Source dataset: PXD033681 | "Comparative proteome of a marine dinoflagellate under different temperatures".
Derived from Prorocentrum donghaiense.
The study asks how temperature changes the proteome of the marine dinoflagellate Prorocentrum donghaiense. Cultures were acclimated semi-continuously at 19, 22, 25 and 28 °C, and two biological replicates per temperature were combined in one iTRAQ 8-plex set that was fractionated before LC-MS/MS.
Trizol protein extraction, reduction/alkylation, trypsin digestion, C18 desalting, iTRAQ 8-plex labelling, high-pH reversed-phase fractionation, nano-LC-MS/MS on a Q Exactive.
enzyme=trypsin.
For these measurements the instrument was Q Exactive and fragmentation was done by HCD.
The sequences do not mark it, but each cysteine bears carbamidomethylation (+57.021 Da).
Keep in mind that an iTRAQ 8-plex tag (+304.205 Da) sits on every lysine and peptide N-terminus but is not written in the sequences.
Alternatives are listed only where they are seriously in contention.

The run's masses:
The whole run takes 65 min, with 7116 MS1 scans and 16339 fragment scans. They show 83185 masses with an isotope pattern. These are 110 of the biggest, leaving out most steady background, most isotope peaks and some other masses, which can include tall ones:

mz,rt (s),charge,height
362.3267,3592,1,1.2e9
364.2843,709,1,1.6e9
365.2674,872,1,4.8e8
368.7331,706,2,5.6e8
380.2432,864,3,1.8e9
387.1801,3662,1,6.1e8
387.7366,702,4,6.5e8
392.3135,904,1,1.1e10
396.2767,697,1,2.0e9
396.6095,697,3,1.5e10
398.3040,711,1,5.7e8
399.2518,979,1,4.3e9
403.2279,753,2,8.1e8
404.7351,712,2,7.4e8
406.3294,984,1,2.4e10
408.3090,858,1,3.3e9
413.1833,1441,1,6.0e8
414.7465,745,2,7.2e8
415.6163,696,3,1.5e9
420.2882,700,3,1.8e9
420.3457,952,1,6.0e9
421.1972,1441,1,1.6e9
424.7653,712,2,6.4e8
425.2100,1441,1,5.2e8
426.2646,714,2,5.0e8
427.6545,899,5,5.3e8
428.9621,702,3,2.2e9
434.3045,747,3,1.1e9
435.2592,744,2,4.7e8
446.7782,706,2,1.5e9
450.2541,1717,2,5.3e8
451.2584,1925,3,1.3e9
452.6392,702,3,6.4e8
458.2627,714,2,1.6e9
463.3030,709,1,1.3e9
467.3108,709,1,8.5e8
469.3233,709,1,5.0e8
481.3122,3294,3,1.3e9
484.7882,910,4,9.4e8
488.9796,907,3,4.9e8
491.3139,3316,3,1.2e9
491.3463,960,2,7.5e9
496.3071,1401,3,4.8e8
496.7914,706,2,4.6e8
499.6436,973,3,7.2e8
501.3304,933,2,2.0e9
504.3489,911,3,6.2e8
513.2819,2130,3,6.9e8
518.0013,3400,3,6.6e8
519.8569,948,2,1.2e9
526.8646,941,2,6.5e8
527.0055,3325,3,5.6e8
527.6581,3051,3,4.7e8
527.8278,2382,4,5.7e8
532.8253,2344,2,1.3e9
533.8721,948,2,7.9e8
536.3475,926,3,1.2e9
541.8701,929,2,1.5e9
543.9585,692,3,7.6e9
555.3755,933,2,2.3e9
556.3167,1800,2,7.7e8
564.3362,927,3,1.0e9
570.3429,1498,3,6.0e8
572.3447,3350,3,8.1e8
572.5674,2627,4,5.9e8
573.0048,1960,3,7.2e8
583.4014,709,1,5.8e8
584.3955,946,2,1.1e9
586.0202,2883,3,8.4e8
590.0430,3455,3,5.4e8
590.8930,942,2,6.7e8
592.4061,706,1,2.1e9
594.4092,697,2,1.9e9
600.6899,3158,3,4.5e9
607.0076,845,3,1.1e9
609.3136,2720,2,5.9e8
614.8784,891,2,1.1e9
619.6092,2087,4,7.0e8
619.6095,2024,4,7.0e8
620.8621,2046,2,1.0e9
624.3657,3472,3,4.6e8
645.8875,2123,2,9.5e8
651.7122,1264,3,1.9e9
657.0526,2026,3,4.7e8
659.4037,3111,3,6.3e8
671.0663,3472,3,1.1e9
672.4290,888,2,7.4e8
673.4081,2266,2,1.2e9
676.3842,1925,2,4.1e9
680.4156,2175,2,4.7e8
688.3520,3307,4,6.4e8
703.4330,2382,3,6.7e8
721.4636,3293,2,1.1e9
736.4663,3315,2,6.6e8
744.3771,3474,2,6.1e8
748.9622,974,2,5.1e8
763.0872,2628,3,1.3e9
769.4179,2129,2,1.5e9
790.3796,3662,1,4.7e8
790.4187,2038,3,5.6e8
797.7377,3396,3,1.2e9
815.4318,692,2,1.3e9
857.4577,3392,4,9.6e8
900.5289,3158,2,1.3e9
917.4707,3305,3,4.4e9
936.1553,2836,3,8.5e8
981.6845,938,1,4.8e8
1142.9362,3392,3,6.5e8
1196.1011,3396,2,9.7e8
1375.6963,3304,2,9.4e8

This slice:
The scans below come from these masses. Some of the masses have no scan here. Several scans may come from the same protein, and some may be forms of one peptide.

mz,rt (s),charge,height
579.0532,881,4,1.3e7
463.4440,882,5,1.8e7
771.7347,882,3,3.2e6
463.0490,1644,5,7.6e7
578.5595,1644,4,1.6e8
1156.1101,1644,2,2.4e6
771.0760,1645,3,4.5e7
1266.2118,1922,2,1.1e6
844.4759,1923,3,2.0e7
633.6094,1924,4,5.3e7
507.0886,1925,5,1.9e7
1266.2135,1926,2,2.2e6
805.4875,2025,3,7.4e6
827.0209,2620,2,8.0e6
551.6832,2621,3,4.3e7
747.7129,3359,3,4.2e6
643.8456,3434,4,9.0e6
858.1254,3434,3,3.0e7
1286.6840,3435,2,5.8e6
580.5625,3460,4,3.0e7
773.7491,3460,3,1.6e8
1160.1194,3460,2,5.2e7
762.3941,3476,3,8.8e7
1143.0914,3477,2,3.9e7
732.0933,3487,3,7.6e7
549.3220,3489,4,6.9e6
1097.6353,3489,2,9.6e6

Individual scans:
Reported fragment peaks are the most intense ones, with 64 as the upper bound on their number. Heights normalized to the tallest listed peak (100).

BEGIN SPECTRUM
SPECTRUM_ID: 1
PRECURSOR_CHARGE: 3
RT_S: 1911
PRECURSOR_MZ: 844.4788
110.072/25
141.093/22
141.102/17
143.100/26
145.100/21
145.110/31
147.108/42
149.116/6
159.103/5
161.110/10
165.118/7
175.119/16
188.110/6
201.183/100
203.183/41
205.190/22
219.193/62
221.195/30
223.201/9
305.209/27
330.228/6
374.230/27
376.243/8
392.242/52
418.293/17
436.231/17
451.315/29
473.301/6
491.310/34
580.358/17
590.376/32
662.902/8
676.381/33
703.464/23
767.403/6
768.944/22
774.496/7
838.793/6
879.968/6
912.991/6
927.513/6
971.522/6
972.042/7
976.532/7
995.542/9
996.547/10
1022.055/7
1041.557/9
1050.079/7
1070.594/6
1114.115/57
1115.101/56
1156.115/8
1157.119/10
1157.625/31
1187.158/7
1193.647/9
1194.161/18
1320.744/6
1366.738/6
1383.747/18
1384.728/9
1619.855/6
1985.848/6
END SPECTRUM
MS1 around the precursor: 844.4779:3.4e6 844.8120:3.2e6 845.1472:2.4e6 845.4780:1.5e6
Likeliest peptide: SVVLASHLGRPDGCVVEK
Probability correct: 99%
Peak identities: 110.07: immonium H, 305.21: intact tag, 392.24: b1, 451.32: y1, 473.30: b2-H2O, 491.31: b2, 580.36: y2, 590.38: b3, 662.90: b10^2, 703.46: b4, 768.94: b12^2, 774.50: b5, 838.79: p-NH3^3, 971.52: y15^2, 976.53: b16^2, 995.54: y6, 996.55: y6+i, 1070.59: y17^2

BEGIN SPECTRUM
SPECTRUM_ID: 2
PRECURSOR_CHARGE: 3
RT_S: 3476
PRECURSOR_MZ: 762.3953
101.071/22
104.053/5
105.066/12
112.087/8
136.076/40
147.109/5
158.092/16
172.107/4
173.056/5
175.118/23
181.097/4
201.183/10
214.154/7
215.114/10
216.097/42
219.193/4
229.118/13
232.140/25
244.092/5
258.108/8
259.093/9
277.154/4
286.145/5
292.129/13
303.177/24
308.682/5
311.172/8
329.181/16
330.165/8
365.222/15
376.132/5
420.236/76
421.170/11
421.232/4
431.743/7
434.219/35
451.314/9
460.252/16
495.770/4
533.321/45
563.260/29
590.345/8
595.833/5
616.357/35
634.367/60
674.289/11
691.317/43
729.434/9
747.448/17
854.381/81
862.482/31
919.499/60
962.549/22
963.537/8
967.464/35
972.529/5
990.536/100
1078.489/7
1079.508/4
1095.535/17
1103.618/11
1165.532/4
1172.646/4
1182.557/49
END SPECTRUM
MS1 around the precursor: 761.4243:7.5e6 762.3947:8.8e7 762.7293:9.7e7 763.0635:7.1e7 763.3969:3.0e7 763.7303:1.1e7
Likeliest peptide: DITIN[Deamidated]GAISQLYQEMAGR
Probability correct: 99%
Peak identities: 101.07: immonium Q, 104.05: immonium M, 112.09: immonium R-NH3, 136.08: immonium Y, 158.09: y1-NH3, 173.06: int N[Deamidated]G, 175.12: y1, 215.11: y2-NH3, 216.10: int SQ, 229.12: int IN[Deamidated], 232.14: y2, 244.09: int N[Deamidated]GA, 258.11: int QE, 277.15: int LY, 292.13: int YQ, 303.18: y3, 311.17: int ISQ-H2O, 329.18: int ISQ, 330.17: int TIN[Deamidated], 420.24: b1, 421.17: int YQE, 434.22: y4, 533.32: b2, 563.26: y5, 616.36: b3-H2O, 634.37: b3, 674.29: y6-NH3, 691.32: y6, 729.43: b4-H2O, 747.45: b4, 854.38: y7, 862.48: b5, 919.50: b6, 962.55: a7, 967.46: y8, 972.53: b7-H2O, 990.54: b7, 1078.49: y9-NH3, 1095.54: y9, 1103.62: b8, 1165.53: y10-NH3, 1172.65: b9-H2O, 1182.56: y10

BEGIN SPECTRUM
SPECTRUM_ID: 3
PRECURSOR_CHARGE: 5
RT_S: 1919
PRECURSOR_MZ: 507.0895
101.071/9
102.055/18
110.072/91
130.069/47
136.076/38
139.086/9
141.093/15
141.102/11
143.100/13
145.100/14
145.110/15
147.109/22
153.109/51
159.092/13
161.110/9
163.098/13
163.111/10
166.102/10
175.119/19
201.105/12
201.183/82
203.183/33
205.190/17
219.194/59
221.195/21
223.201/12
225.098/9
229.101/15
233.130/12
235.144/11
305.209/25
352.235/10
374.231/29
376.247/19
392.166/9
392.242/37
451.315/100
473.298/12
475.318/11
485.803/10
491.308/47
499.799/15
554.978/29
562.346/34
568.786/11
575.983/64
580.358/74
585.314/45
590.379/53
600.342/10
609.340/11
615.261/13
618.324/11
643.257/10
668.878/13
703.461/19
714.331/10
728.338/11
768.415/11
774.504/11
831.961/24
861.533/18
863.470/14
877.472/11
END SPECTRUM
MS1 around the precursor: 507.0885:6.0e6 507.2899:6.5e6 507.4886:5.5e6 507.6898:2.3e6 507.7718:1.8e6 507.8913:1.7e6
The same neutral mass as scan 1, in a different charge state and at about the same time. The peaks in common include scan 1's b1, b2, b3, b4, b5, y1 and y2.
Likeliest peptide: SVVLASHLGRPDGCVVEK
Probability correct: 99%
Peak identities: 102.06: immonium E, 110.07: immonium H, 305.21: intact tag, 392.24: b1, 451.32: y1, 473.30: b2-H2O, 491.31: b2, 499.80: b7^2, 562.35: y2-H2O, 580.36: y2, 585.31: b14^3, 590.38: b3, 703.46: b4, 774.50: b5, 861.53: b6, 877.47: b14^2

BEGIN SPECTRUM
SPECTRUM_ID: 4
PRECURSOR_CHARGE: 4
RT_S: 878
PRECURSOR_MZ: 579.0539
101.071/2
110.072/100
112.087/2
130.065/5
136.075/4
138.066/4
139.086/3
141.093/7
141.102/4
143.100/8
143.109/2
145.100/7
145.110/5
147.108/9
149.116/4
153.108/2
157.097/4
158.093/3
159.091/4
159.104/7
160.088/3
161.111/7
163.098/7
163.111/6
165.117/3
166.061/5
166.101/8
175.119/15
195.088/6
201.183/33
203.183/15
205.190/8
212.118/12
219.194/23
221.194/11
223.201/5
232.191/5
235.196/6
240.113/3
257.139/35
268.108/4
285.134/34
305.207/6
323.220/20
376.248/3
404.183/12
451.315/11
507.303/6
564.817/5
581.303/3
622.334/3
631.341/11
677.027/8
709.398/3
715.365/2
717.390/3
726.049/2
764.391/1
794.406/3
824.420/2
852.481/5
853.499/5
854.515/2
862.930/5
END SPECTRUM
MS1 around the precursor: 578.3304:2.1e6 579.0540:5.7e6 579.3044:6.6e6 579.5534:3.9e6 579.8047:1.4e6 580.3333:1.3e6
Likeliest peptide: HFHGTWDDKGTFTR
Probability correct: 98%
Peak identities: 110.07: immonium H, 112.09: immonium R-NH3, 158.09: y1-NH3, 159.09: immonium W, 175.12: y1, 212.12: y3^2, 507.30: y6^2, 564.82: y7^2, 581.30: y5, 622.33: y8^2, 715.37: y9^2, 794.41: y11^2, 862.93: y12^2

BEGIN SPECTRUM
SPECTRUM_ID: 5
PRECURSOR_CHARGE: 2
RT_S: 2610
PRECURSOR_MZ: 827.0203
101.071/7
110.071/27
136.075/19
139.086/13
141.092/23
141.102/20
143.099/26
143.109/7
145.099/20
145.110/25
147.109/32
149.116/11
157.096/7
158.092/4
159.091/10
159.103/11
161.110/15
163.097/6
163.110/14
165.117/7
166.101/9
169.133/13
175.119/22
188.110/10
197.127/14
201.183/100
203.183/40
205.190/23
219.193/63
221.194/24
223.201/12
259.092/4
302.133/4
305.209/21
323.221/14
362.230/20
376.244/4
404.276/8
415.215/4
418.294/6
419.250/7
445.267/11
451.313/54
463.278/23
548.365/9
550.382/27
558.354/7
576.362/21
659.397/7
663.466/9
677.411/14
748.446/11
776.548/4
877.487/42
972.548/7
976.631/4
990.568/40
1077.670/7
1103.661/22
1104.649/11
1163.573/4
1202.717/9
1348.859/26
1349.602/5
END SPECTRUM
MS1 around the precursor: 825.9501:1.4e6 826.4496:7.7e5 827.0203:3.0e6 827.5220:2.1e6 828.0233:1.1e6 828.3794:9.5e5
Likeliest peptide: GTITAELIVK
Probability correct: 99%
Peak identities: 302.13: int TAE, 305.21: intact tag, 362.23: b1, 415.22: int ITAE, 445.27: b2-H2O, 451.31: y1, 463.28: b2, 548.37: a3, 550.38: y2, 558.35: b3-H2O, 576.36: b3, 659.40: b4-H2O, 663.47: y3, 677.41: b4, 748.45: b5, 776.55: y4, 877.49: b6, 972.55: b7-H2O, 976.63: y6, 990.57: b7, 1077.67: y7, 1103.66: b8, 1202.72: b9

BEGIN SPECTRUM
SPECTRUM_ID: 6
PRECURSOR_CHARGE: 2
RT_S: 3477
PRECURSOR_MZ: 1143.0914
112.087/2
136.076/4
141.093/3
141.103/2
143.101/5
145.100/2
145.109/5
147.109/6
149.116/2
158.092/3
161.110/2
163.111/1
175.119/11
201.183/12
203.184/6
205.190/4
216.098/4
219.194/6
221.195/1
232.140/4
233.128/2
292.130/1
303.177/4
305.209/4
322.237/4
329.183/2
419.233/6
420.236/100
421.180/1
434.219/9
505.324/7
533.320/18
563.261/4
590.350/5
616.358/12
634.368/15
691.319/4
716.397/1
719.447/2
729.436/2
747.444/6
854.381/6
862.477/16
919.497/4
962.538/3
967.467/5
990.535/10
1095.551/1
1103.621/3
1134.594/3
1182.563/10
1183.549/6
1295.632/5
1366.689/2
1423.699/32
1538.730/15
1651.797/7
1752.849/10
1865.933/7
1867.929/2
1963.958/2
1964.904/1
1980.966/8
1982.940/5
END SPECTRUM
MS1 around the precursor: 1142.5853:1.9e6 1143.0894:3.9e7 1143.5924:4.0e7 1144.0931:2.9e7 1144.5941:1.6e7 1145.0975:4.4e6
Same neutral mass as scan 2, in a different charge state and at about the same time. The peaks in common include that scan's y2, y3, y4, y5, y6, y7, y8 and y10.
Likeliest peptide: DITIN[Deamidated]GAISQLYQEMAGR
Probability correct: 99%
Peak identities: 112.09: immonium R-NH3, 136.08: immonium Y, 158.09: y1-NH3, 175.12: y1, 216.10: int SQ, 232.14: y2, 292.13: int YQ, 303.18: y3, 329.18: int ISQ, 420.24: b1, 434.22: y4, 505.32: a2, 533.32: b2, 563.26: y5, 616.36: b3-H2O, 634.37: b3, 691.32: y6, 729.44: b4-H2O, 747.44: b4, 854.38: y7, 862.48: b5, 919.50: b6, 962.54: a7, 967.47: y8, 990.54: b7, 1103.62: b8, 1134.59: p-NH3^2, 1182.56: y10, 1295.63: y11, 1366.69: y12, 1423.70: y13, 1538.73: y14, 1651.80: y15, 1752.85: y16, 1865.93: y17

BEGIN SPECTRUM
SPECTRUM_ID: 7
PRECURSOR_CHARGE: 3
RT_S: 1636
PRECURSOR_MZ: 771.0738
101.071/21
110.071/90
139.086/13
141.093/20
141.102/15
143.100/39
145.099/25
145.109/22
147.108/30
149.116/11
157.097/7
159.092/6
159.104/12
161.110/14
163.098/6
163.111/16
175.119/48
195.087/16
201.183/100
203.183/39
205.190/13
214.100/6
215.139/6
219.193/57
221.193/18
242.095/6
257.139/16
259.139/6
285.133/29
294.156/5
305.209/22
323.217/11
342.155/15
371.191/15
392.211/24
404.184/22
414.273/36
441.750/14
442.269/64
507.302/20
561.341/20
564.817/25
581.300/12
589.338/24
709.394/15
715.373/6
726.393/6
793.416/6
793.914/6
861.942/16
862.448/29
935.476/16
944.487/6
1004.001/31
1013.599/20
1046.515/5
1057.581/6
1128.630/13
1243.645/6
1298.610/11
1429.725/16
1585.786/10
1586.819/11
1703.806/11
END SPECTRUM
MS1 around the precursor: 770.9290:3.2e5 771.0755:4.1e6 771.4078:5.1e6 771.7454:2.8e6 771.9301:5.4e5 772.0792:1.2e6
Likeliest peptide: HFHGVWDDKGTFTR
Probability correct: 99%
Peak identities: 110.07: immonium H, 159.09: immonium W, 175.12: y1, 259.14: y2-NH3, 294.16: int HGV, 305.21: intact tag, 342.16: int FHG, 392.21: b4^2, 414.27: a1, 441.75: b5^2, 442.27: b1, 507.30: y6^2, 561.34: a2, 564.82: y7^2, 581.30: y5, 589.34: b2, 715.37: y9^2, 726.39: b3, 793.42: y11^2, 793.91: y11^2+i, 861.94: y12^2, 862.45: y12^2+i, 935.48: y13^2, 1013.60: y6, 1128.63: y7, 1243.65: y8, 1298.61: b8, 1429.73: y9

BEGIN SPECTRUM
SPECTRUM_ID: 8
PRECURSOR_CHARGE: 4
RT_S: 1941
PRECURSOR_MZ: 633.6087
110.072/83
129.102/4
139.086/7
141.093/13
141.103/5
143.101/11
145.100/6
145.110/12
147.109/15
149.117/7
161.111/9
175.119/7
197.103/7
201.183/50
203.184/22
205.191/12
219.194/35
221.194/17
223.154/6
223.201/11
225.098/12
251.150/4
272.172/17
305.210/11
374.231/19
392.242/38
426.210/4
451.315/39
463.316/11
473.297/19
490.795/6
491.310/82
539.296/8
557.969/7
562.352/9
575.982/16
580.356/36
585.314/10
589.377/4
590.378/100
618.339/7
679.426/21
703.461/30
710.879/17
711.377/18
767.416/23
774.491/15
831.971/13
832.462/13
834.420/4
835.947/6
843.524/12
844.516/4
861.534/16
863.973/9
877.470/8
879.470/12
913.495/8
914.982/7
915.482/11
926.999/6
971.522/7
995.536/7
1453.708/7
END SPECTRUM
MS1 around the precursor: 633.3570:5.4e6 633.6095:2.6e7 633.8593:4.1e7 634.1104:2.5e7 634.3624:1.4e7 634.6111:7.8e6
Same neutral mass as scan 3, in a different charge state and at about the same time. Shared peaks include that scan's b3, b4, b5, b6, b14^2, b14^3, y1 and y2.
Likeliest peptide: SVVLASHLGRPDGCVVEK
Probability correct: 99%
Peak identities: 110.07: immonium H, 197.10: int SH-CO, 223.15: int HL-CO, 225.10: int SH, 251.15: int HL, 305.21: intact tag, 392.24: b1, 426.21: int GRPD, 451.32: y1, 463.32: a2, 473.30: b2-H2O, 490.80: b7-H2O^2, 491.31: b2, 562.35: y2-H2O, 580.36: y2, 585.31: b14^3, 590.38: b3, 618.34: b15^3, 679.43: y3, 703.46: b4, 710.88: y10^2, 711.38: y10^2+i, 767.42: y11^2, 774.49: b5, 835.95: y12^2, 843.52: b6-H2O, 861.53: b6, 877.47: b14^2, 879.47: y13^2, 914.98: y14^2, 915.48: y14^2+i, 927.00: b15^2, 971.52: y15^2, 995.54: y6

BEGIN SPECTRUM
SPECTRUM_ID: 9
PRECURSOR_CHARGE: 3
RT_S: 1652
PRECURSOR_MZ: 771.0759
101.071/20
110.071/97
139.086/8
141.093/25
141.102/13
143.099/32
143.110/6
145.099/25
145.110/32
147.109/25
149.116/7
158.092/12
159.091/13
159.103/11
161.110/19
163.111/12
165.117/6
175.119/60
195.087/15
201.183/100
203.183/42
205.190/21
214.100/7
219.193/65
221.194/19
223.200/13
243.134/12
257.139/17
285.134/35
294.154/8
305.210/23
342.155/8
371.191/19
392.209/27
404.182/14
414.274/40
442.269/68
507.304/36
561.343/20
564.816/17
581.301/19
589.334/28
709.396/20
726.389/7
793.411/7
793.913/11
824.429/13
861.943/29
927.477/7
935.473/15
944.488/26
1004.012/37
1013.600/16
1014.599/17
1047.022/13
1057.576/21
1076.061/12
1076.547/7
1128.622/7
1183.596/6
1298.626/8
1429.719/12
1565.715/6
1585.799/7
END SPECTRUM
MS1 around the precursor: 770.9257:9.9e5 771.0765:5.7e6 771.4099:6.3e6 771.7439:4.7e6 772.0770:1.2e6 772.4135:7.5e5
Same precursor as scan 7 and at about the same time. Recurring here: that scan's y6, y6^2, y7, y7^2, y9, y11^2, y12^2 and y13^2.
Likeliest peptide: HFHGVWDDKGTFTR
Probability correct: 99%
Peak identities: 110.07: immonium H, 158.09: y1-NH3, 159.09: immonium W, 175.12: y1, 294.15: int HGV, 305.21: intact tag, 342.16: int FHG, 392.21: b4^2, 414.27: a1, 442.27: b1, 507.30: y6^2, 561.34: a2, 564.82: y7^2, 581.30: y5, 589.33: b2, 726.39: b3, 793.41: y11^2, 793.91: y11^2+i, 861.94: y12^2, 935.47: y13^2, 1013.60: y6, 1014.60: y6+i, 1128.62: y7, 1183.60: b7, 1298.63: b8, 1429.72: y9, 1585.80: y11

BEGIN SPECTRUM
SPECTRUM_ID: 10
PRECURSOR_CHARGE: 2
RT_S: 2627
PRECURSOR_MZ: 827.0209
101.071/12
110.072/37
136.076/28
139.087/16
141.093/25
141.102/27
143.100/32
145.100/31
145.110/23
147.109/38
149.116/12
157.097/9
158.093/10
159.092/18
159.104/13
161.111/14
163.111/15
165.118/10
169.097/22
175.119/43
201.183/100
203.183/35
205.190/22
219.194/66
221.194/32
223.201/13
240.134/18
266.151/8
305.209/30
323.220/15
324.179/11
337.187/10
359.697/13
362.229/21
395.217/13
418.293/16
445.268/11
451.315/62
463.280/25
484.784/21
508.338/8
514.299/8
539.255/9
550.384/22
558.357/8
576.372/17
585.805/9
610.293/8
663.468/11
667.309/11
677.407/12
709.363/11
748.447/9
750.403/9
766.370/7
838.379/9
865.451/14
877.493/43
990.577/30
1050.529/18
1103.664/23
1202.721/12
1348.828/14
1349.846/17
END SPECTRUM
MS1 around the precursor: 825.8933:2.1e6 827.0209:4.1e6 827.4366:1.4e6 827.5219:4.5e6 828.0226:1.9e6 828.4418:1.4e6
The same precursor as scan 5 and at about the same time. Shared peaks include scan 5's b5, b6, b7, b8, b9, y1, y2 and y3.
Likeliest peptide: GTITAELIVK
Probability correct: 99%
Peak identities: 305.21: intact tag, 362.23: b1, 445.27: b2-H2O, 451.32: y1, 463.28: b2, 550.38: y2, 558.36: b3-H2O, 576.37: b3, 663.47: y3, 677.41: b4, 748.45: b5, 877.49: b6, 990.58: b7, 1103.66: b8, 1202.72: b9

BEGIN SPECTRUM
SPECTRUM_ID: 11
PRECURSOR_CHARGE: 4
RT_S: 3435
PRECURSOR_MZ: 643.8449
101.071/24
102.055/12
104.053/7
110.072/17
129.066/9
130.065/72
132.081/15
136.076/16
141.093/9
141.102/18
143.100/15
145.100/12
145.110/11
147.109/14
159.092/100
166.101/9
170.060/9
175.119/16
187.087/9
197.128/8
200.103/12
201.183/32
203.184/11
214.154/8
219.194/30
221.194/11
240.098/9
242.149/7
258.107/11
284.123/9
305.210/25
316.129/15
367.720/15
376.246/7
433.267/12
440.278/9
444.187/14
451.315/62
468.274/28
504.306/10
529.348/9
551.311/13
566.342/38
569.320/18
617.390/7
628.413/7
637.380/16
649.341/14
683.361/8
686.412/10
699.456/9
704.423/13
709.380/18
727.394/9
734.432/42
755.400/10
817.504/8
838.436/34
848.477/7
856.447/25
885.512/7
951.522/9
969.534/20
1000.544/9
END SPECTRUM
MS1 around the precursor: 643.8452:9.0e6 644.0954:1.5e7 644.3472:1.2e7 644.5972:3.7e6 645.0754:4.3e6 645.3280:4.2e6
Likeliest peptide: YTWTIWEQIAQNPADK
Probability correct: 99%
Peak identities: 101.07: immonium Q, 102.06: immonium E, 136.08: immonium Y, 159.09: immonium W, 200.10: int AQ, 214.15: int QI-CO, 240.10: int EQ-H2O, 242.15: int QI, 258.11: int EQ, 284.12: int PAD, 305.21: intact tag, 316.13: int WE, 367.72: y4^2, 440.28: a1, 444.19: int WEQ, 451.32: y1, 468.27: b1, 551.31: b2-H2O, 566.34: y2, 569.32: b2, 637.38: y3, 709.38: y10^2, 734.43: y4, 755.40: b3, 838.44: b4-H2O, 848.48: y5, 856.45: b4, 951.52: b5-H2O, 969.53: b5

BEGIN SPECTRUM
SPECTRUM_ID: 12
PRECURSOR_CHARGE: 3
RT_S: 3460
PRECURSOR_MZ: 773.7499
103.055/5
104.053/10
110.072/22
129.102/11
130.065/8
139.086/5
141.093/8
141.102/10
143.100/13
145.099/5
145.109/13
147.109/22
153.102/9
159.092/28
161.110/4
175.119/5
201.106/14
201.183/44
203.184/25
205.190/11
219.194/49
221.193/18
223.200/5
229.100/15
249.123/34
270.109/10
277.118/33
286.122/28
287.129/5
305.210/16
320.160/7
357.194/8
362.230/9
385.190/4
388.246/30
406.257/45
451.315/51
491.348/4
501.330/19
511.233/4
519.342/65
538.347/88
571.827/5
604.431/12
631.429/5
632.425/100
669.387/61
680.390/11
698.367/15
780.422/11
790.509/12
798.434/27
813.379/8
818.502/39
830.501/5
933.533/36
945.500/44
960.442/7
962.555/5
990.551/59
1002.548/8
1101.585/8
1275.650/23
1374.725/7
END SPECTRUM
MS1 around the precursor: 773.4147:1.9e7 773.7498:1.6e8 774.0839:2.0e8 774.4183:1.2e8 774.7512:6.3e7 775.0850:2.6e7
Likeliest peptide: TILWN[Deamidated]GPMGVFEMSK
Probability correct: 99%
Peak identities: 104.05: immonium M, 159.09: immonium W, 201.11: int PM-CO, 229.10: int PM, 249.12: int FE-CO, 270.11: int N[Deamidated]GP, 277.12: int FE, 286.12: int GPM, 305.21: intact tag, 385.19: int PMGV, 406.26: b1, 451.32: y1, 491.35: a2, 501.33: b2-H2O, 519.34: b2, 538.35: y2, 604.43: a3, 632.43: b3, 669.39: y3, 780.42: y4-H2O, 790.51: a4, 798.43: y4, 818.50: b4, 933.53: b5, 945.50: y5, 962.56: a6, 990.55: b6, 1101.59: y7, 1374.73: b10

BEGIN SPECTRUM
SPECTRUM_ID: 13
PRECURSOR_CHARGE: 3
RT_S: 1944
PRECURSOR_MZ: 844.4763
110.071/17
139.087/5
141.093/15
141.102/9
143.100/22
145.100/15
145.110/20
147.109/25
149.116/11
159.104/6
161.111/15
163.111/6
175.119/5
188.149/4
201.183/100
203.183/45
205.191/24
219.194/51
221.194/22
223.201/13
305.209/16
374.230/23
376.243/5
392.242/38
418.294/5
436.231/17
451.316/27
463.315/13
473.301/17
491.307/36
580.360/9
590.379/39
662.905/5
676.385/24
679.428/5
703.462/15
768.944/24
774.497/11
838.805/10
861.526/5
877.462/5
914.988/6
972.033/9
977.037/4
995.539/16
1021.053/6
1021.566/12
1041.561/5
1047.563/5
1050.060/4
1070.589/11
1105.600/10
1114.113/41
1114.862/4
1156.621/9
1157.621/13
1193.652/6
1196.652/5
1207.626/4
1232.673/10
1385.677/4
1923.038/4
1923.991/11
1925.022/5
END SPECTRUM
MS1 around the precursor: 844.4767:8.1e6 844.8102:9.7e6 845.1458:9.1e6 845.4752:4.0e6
Same neutral mass as scan 8, in a different charge state and at about the same time. Recurring here: scan 8's b5, b6, b14^2, y1, y2, y3, y6 and y14^2.
Likeliest peptide: SVVLASHLGRPDGCVVEK
Probability correct: 99%
Peak identities: 110.07: immonium H, 305.21: intact tag, 392.24: b1, 451.32: y1, 463.32: a2, 473.30: b2-H2O, 491.31: b2, 580.36: y2, 590.38: b3, 662.91: b10^2, 679.43: y3, 703.46: b4, 768.94: b12^2, 774.50: b5, 838.81: p-NH3^3, 861.53: b6, 877.46: b14^2, 914.99: y14^2, 995.54: y6, 1021.05: y16^2, 1070.59: y17^2, 1207.63: y8, 1925.02: y15-NH3

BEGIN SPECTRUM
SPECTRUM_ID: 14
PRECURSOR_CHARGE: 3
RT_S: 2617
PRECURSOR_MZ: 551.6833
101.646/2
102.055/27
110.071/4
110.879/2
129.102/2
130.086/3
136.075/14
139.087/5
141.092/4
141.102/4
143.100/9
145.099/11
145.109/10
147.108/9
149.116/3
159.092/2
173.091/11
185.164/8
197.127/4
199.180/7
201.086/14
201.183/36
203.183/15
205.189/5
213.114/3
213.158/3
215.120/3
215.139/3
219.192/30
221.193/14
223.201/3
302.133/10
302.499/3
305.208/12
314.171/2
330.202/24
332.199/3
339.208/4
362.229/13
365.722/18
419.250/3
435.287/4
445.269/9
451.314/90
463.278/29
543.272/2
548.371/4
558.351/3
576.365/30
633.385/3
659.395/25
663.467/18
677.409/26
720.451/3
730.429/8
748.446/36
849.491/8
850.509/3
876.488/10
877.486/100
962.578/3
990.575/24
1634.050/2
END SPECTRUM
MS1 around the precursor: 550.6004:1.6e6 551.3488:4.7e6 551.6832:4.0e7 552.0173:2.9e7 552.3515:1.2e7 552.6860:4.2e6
Same neutral mass as scan 10, at another charge and at about the same time. Recurring here: that scan's b2, b3, b4, b5, b6, b7, y1 and y3.
Likeliest peptide: GTITAELIVK
Probability correct: 99%
Peak identities: 102.06: immonium E, 173.09: int TA, 185.16: int IV-CO, 197.13: int TI-H2O, 201.09: int AE, 213.16: int IV, 215.14: int TI, 302.13: int TAE, 314.17: int AEL, 362.23: b1, 435.29: a2, 445.27: b2-H2O, 451.31: y1, 463.28: b2, 548.37: a3, 558.35: b3-H2O, 576.37: b3, 659.40: b4-H2O, 663.47: y3, 677.41: b4, 720.45: a5, 730.43: b5-H2O, 748.45: b5, 849.49: a6, 877.49: b6, 962.58: a7, 990.58: b7

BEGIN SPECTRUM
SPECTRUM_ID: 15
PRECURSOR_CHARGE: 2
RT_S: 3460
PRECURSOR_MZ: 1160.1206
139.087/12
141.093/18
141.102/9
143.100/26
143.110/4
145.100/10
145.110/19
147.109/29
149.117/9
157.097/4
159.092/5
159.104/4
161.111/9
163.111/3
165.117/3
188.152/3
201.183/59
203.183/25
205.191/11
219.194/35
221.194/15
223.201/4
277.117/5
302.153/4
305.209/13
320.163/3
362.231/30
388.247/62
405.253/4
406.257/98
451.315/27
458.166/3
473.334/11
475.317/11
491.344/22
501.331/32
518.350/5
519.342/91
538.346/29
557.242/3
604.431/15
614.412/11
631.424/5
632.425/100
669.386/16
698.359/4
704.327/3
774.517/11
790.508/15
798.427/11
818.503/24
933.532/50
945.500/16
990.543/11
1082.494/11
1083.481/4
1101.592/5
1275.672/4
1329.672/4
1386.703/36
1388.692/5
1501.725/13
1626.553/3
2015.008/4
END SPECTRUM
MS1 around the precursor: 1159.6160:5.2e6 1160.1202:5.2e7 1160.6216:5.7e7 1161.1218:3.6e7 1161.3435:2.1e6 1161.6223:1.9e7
The same neutral mass as scan 12, at another charge and at about the same time. Shared peaks include that scan's b5, b6, y1, y2, y3, y4, y5 and y7.
Likeliest peptide: TILWN[Deamidated]GPMGVFEMSK
Probability correct: 99%
Peak identities: 157.10: int GV, 159.09: immonium W, 277.12: int FE, 305.21: intact tag, 406.26: b1, 451.32: y1, 491.34: a2, 501.33: b2-H2O, 519.34: b2, 538.35: y2, 604.43: a3, 614.41: b3-H2O, 632.43: b3, 669.39: y3, 790.51: a4, 798.43: y4, 818.50: b4, 933.53: b5, 945.50: y5, 990.54: b6, 1101.59: y7, 1275.67: b9, 1329.67: y9, 1386.70: y10, 1501.73: y11

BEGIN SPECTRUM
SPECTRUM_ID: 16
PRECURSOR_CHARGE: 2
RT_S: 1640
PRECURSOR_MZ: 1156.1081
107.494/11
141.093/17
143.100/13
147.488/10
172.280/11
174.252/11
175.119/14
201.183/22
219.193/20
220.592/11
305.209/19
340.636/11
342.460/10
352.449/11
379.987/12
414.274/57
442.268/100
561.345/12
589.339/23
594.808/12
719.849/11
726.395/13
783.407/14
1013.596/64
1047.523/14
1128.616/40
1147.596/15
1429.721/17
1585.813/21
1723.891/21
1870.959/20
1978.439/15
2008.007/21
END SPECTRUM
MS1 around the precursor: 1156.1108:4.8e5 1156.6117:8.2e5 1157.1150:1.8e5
Same neutral mass as scan 7, at another charge and at about the same time. Shared peaks include that scan's b1, b2, b3, y1, y6, y7 and y9.
Likeliest peptide: HFHGVWDDKGTFTR
Probability correct: 99%
Peak identities: 175.12: y1, 305.21: intact tag, 414.27: a1, 442.27: b1, 561.35: a2, 589.34: b2, 726.40: b3, 783.41: b4, 1013.60: y6, 1128.62: y7, 1147.60: p-NH3^2, 1429.72: y9, 1585.81: y11, 1870.96: b11-H2O

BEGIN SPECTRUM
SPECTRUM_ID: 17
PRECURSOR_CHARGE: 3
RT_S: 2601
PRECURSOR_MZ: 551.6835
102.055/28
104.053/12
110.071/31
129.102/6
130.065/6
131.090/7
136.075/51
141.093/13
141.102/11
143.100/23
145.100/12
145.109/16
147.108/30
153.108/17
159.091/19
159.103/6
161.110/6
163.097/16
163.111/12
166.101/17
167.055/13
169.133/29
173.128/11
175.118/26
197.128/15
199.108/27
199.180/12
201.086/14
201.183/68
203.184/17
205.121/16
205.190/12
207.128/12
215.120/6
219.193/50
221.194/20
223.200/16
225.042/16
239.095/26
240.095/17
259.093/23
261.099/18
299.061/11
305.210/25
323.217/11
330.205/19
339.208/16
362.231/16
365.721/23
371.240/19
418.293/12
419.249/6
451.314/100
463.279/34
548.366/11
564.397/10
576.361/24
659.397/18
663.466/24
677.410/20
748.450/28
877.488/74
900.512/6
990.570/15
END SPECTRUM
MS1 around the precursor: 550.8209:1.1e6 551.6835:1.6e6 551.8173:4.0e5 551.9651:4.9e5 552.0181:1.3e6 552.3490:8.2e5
The same precursor as scan 14 and at about the same time. The peaks in common include scan 14's b2, b3, b4, b5, b6, b7, y1 and y3.
Likeliest peptide: GTITAELIVK
Probability correct: 98%
Peak identities: 102.06: immonium E, 305.21: intact tag, 362.23: b1, 451.31: y1, 463.28: b2, 548.37: a3, 576.36: b3, 659.40: b4-H2O, 663.47: y3, 677.41: b4, 748.45: b5, 877.49: b6, 990.57: b7

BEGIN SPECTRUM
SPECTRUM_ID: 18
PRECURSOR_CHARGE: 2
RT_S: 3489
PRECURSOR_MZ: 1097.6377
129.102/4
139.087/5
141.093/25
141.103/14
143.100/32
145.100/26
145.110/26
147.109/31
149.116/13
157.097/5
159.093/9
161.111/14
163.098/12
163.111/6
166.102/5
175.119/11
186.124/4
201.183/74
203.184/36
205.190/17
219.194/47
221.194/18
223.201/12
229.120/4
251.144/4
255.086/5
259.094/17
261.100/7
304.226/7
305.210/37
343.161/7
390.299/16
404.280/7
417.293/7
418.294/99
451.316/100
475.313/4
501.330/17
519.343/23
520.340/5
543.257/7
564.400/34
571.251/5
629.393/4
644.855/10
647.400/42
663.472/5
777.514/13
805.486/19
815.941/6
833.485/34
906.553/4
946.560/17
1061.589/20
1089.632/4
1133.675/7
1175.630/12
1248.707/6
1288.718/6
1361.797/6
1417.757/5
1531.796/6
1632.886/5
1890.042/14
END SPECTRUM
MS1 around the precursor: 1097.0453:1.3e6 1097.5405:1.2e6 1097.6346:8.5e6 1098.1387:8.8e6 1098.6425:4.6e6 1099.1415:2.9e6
Likeliest peptide: LTQWIDNLENVIK
Probability correct: 99%
Peak identities: 159.09: immonium W, 305.21: intact tag, 343.16: int IDN, 390.30: a1, 418.29: b1, 451.32: y1, 501.33: b2-H2O, 519.34: b2, 543.26: int QWID, 564.40: y2, 629.39: b3-H2O, 647.40: b3, 663.47: y3, 777.51: y4, 805.49: a4, 833.49: b4, 906.55: y5, 946.56: b5, 1061.59: b6, 1133.68: y7, 1175.63: b7, 1248.71: y8, 1288.72: b8, 1361.80: y9, 1417.76: b9, 1531.80: b10

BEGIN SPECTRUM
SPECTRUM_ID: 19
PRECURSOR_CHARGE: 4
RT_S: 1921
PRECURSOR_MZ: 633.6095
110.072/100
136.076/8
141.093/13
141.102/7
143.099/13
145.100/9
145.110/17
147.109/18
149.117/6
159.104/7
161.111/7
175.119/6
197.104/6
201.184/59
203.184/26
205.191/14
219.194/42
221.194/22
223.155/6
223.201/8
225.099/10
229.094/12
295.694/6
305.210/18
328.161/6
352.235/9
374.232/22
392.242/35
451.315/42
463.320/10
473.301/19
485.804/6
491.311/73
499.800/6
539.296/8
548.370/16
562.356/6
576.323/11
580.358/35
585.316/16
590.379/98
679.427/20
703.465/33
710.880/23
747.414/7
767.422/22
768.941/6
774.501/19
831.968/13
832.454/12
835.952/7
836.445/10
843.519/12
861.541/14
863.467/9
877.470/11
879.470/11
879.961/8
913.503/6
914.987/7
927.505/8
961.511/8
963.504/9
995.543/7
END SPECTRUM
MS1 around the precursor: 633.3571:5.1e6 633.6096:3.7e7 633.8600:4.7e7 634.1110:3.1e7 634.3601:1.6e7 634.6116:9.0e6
Same neutral mass as scan 13, at another charge and at about the same time. Recurring here: scan 13's b6, b12^2, b14^2, y1, y2, y3, y6 and y14^2.
Likeliest peptide: SVVLASHLGRPDGCVVEK
Probability correct: 99%
Peak identities: 110.07: immonium H, 197.10: int SH-CO, 225.10: int SH, 305.21: intact tag, 392.24: b1, 451.32: y1, 463.32: a2, 473.30: b2-H2O, 491.31: b2, 499.80: b7^2, 562.36: y2-H2O, 580.36: y2, 585.32: b14^3, 590.38: b3, 679.43: y3, 703.47: b4, 710.88: y10^2, 767.42: y11^2, 768.94: b12^2, 774.50: b5, 835.95: y12^2, 843.52: b6-H2O, 861.54: b6, 877.47: b14^2, 879.47: y13^2, 914.99: y14^2, 995.54: y6

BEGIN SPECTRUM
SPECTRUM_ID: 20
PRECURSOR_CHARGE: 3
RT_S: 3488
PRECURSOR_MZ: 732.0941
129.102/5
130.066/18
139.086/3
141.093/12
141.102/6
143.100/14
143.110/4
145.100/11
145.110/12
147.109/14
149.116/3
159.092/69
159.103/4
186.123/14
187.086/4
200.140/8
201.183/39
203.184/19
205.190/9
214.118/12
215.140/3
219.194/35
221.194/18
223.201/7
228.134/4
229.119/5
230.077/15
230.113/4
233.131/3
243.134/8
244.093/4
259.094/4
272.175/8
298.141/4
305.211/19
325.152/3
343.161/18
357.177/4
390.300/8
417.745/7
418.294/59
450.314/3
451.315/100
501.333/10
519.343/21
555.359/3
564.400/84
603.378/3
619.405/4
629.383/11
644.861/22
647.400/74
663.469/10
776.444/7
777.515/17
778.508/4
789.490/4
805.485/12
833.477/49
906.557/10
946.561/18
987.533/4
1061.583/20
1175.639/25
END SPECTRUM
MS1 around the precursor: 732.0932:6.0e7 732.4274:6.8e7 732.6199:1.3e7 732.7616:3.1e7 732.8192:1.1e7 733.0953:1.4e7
The same neutral mass as scan 18, in a different charge state and at about the same time. The peaks in common include scan 18's b5, b6, b7, y1, y2, y3, y4 and y5.
Likeliest peptide: LTQWIDNLENVIK
Probability correct: 99%
Peak identities: 159.09: immonium W, 186.12: int NV-CO, 200.14: int NL-CO, 214.12: int NV, 215.14: int LE-CO, 228.13: int NL, 229.12: int ID, 230.08: int DN, 230.11: int TQ, 243.13: int LE, 244.09: int EN, 305.21: intact tag, 343.16: int IDN, 357.18: int NLE, 390.30: a1, 418.29: b1, 451.32: y1, 501.33: b2-H2O, 519.34: b2, 564.40: y2, 619.41: a3, 629.38: b3-H2O, 647.40: b3, 663.47: y3, 777.52: y4, 805.49: a4, 833.48: b4, 906.56: y5, 946.56: b5, 1061.58: b6, 1175.64: b7

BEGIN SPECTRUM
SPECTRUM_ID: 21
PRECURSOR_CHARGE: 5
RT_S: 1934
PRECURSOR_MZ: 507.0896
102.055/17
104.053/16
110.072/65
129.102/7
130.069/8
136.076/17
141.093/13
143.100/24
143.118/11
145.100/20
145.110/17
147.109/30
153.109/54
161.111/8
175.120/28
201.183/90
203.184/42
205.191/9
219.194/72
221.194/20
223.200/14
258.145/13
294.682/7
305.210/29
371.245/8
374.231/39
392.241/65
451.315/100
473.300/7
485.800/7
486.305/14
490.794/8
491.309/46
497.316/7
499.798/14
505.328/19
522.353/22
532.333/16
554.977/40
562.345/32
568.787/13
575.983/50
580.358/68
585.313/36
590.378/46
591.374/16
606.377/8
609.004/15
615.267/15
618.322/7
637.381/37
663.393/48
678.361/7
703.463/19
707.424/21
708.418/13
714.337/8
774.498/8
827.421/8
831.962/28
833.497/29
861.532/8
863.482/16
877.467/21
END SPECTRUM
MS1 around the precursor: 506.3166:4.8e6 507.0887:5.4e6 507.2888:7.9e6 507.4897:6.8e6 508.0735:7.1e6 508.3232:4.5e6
The same precursor as scan 3 and at about the same time. Recurring here: that scan's b4, b5, b6, b7^2, b14^2, b14^3, y1 and y2.
Likeliest peptide: SVVLASHLGRPDGCVVEK
Probability correct: 99%
Peak identities: 102.06: immonium E, 110.07: immonium H, 305.21: intact tag, 392.24: b1, 451.32: y1, 473.30: b2-H2O, 490.79: b7-H2O^2, 491.31: b2, 499.80: b7^2, 562.35: y2-H2O, 580.36: y2, 585.31: b14^3, 590.38: b3, 703.46: b4, 774.50: b5, 861.53: b6, 877.47: b14^2

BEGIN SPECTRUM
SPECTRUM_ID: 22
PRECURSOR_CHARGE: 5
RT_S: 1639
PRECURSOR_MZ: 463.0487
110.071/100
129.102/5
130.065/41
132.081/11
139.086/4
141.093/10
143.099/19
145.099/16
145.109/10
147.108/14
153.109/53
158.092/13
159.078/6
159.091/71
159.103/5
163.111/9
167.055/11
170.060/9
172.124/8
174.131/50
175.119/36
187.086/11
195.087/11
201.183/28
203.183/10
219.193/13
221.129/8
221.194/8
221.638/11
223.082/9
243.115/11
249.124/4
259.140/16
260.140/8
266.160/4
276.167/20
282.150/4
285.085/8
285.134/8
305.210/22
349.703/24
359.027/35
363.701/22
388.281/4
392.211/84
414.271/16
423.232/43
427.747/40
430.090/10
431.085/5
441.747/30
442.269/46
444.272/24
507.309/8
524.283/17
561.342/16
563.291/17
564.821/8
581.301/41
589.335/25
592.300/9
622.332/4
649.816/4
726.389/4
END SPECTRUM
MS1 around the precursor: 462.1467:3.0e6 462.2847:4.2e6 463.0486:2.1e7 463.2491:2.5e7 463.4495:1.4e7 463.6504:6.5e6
The same neutral mass as scan 9, in a different charge state and at about the same time. Recurring here: that scan's b1, b2, b3, b4^2, y1, y5, y6^2 and y7^2.
Likeliest peptide: HFHGVWDDKGTFTR
Probability correct: 99%
Peak identities: 110.07: immonium H, 158.09: y1-NH3, 159.08: int GT, 159.09: immonium W, 175.12: y1, 195.09: int HG, 221.13: int TF-CO, 221.64: b1^2, 249.12: int TF, 259.14: y2-NH3, 276.17: y2, 282.15: y5-H2O^2, 285.13: int FH, 305.21: intact tag, 363.70: b3^2, 392.21: b4^2, 414.27: a1, 423.23: y3, 441.75: b5^2, 442.27: b1, 507.31: y6^2, 524.28: y4, 561.34: a2, 563.29: y5-H2O, 564.82: y7^2, 581.30: y5, 589.34: b2, 592.30: b7^2, 622.33: y8^2, 649.82: b8^2, 726.39: b3

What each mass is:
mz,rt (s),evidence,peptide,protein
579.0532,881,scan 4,HFHGTWDDKGTFTR,Uncharacterized protein (A0ABN9QV20)
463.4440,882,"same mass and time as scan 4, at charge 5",HFHGTWDDKGTFTR,Uncharacterized protein (A0ABN9QV20)
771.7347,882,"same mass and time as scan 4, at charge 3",HFHGTWDDKGTFTR,Uncharacterized protein (A0ABN9QV20)
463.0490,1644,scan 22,HFHGVWDDKGTFTR,a variant or close relative of Uncharacterized protein (A0ABN9QV20)
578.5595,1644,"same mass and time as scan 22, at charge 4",HFHGVWDDKGTFTR,a variant or close relative of Uncharacterized protein (A0ABN9QV20)
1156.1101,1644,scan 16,HFHGVWDDKGTFTR,a variant or close relative of Uncharacterized protein (A0ABN9QV20)
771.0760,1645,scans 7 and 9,HFHGVWDDKGTFTR,a variant or close relative of Uncharacterized protein (A0ABN9QV20)
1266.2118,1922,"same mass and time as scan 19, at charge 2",SVVLASHLGRPDGCVVEK,Phosphoglycerate kinase (A0ABN9VWM9)
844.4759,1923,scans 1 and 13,SVVLASHLGRPDGCVVEK,Phosphoglycerate kinase (A0ABN9VWM9)
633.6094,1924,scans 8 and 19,SVVLASHLGRPDGCVVEK,Phosphoglycerate kinase (A0ABN9VWM9)
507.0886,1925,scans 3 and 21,SVVLASHLGRPDGCVVEK,Phosphoglycerate kinase (A0ABN9VWM9)
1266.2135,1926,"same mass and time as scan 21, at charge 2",SVVLASHLGRPDGCVVEK,Phosphoglycerate kinase (A0ABN9VWM9)
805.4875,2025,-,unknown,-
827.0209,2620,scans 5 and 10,GTITAELIVK,Uncharacterized protein (A0ABN9QV20)
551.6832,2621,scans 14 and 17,GTITAELIVK,Uncharacterized protein (A0ABN9QV20)
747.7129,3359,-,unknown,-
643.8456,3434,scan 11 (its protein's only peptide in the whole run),YTWTIWEQIAQNPADK,Uncharacterized protein (A0ABN9VDT8) (rests on one peptide)
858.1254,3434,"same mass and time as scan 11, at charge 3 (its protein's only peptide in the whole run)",YTWTIWEQIAQNPADK,Uncharacterized protein (A0ABN9VDT8) (rests on one peptide)
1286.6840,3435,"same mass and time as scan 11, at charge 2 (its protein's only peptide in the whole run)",YTWTIWEQIAQNPADK,Uncharacterized protein (A0ABN9VDT8) (rests on one peptide)
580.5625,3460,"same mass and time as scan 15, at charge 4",TILWN[Deamidated]GPMGVFEMSK,Phosphoglycerate kinase (A0ABN9VWM9)
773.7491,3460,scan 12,TILWN[Deamidated]GPMGVFEMSK,Phosphoglycerate kinase (A0ABN9VWM9)
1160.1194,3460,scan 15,TILWN[Deamidated]GPMGVFEMSK,Phosphoglycerate kinase (A0ABN9VWM9)
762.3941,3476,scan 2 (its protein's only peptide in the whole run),DITIN[Deamidated]GAISQLYQEMAGR,Large ribosomal subunit protein eL20 domain-containing protein (A0ABN9TCB2) (rests on one peptide)
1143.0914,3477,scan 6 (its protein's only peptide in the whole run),DITIN[Deamidated]GAISQLYQEMAGR,Large ribosomal subunit protein eL20 domain-containing protein (A0ABN9TCB2) (rests on one peptide)
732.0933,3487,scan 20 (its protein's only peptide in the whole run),LTQWIDNLENVIK,Eukaryotic translation initiation factor 3 subunit M (A0ABN9TIM8) (rests on one peptide)
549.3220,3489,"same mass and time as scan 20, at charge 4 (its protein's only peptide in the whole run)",LTQWIDNLENVIK,Eukaryotic translation initiation factor 3 subunit M (A0ABN9TIM8) (rests on one peptide)
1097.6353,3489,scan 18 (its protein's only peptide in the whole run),LTQWIDNLENVIK,Eukaryotic translation initiation factor 3 subunit M (A0ABN9TIM8) (rests on one peptide)

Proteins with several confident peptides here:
- Scans 1, 3, 8, 12, 13, 15, 19 and 21: 2 peptides of Phosphoglycerate kinase (PCOR1329_LOCUS60961, A0ABN9VWM9, Prorocentrum cordatum). These scans cover residues 86-103 and 361-375 of its 458 residues.
- Scans 4, 5, 7, 9, 10, 14, 16, 17 and 22: 3 peptides of Uncharacterized protein (PCOR1329_LOCUS14948, A0ABN9QV20, Prorocentrum cordatum) or of its close relatives.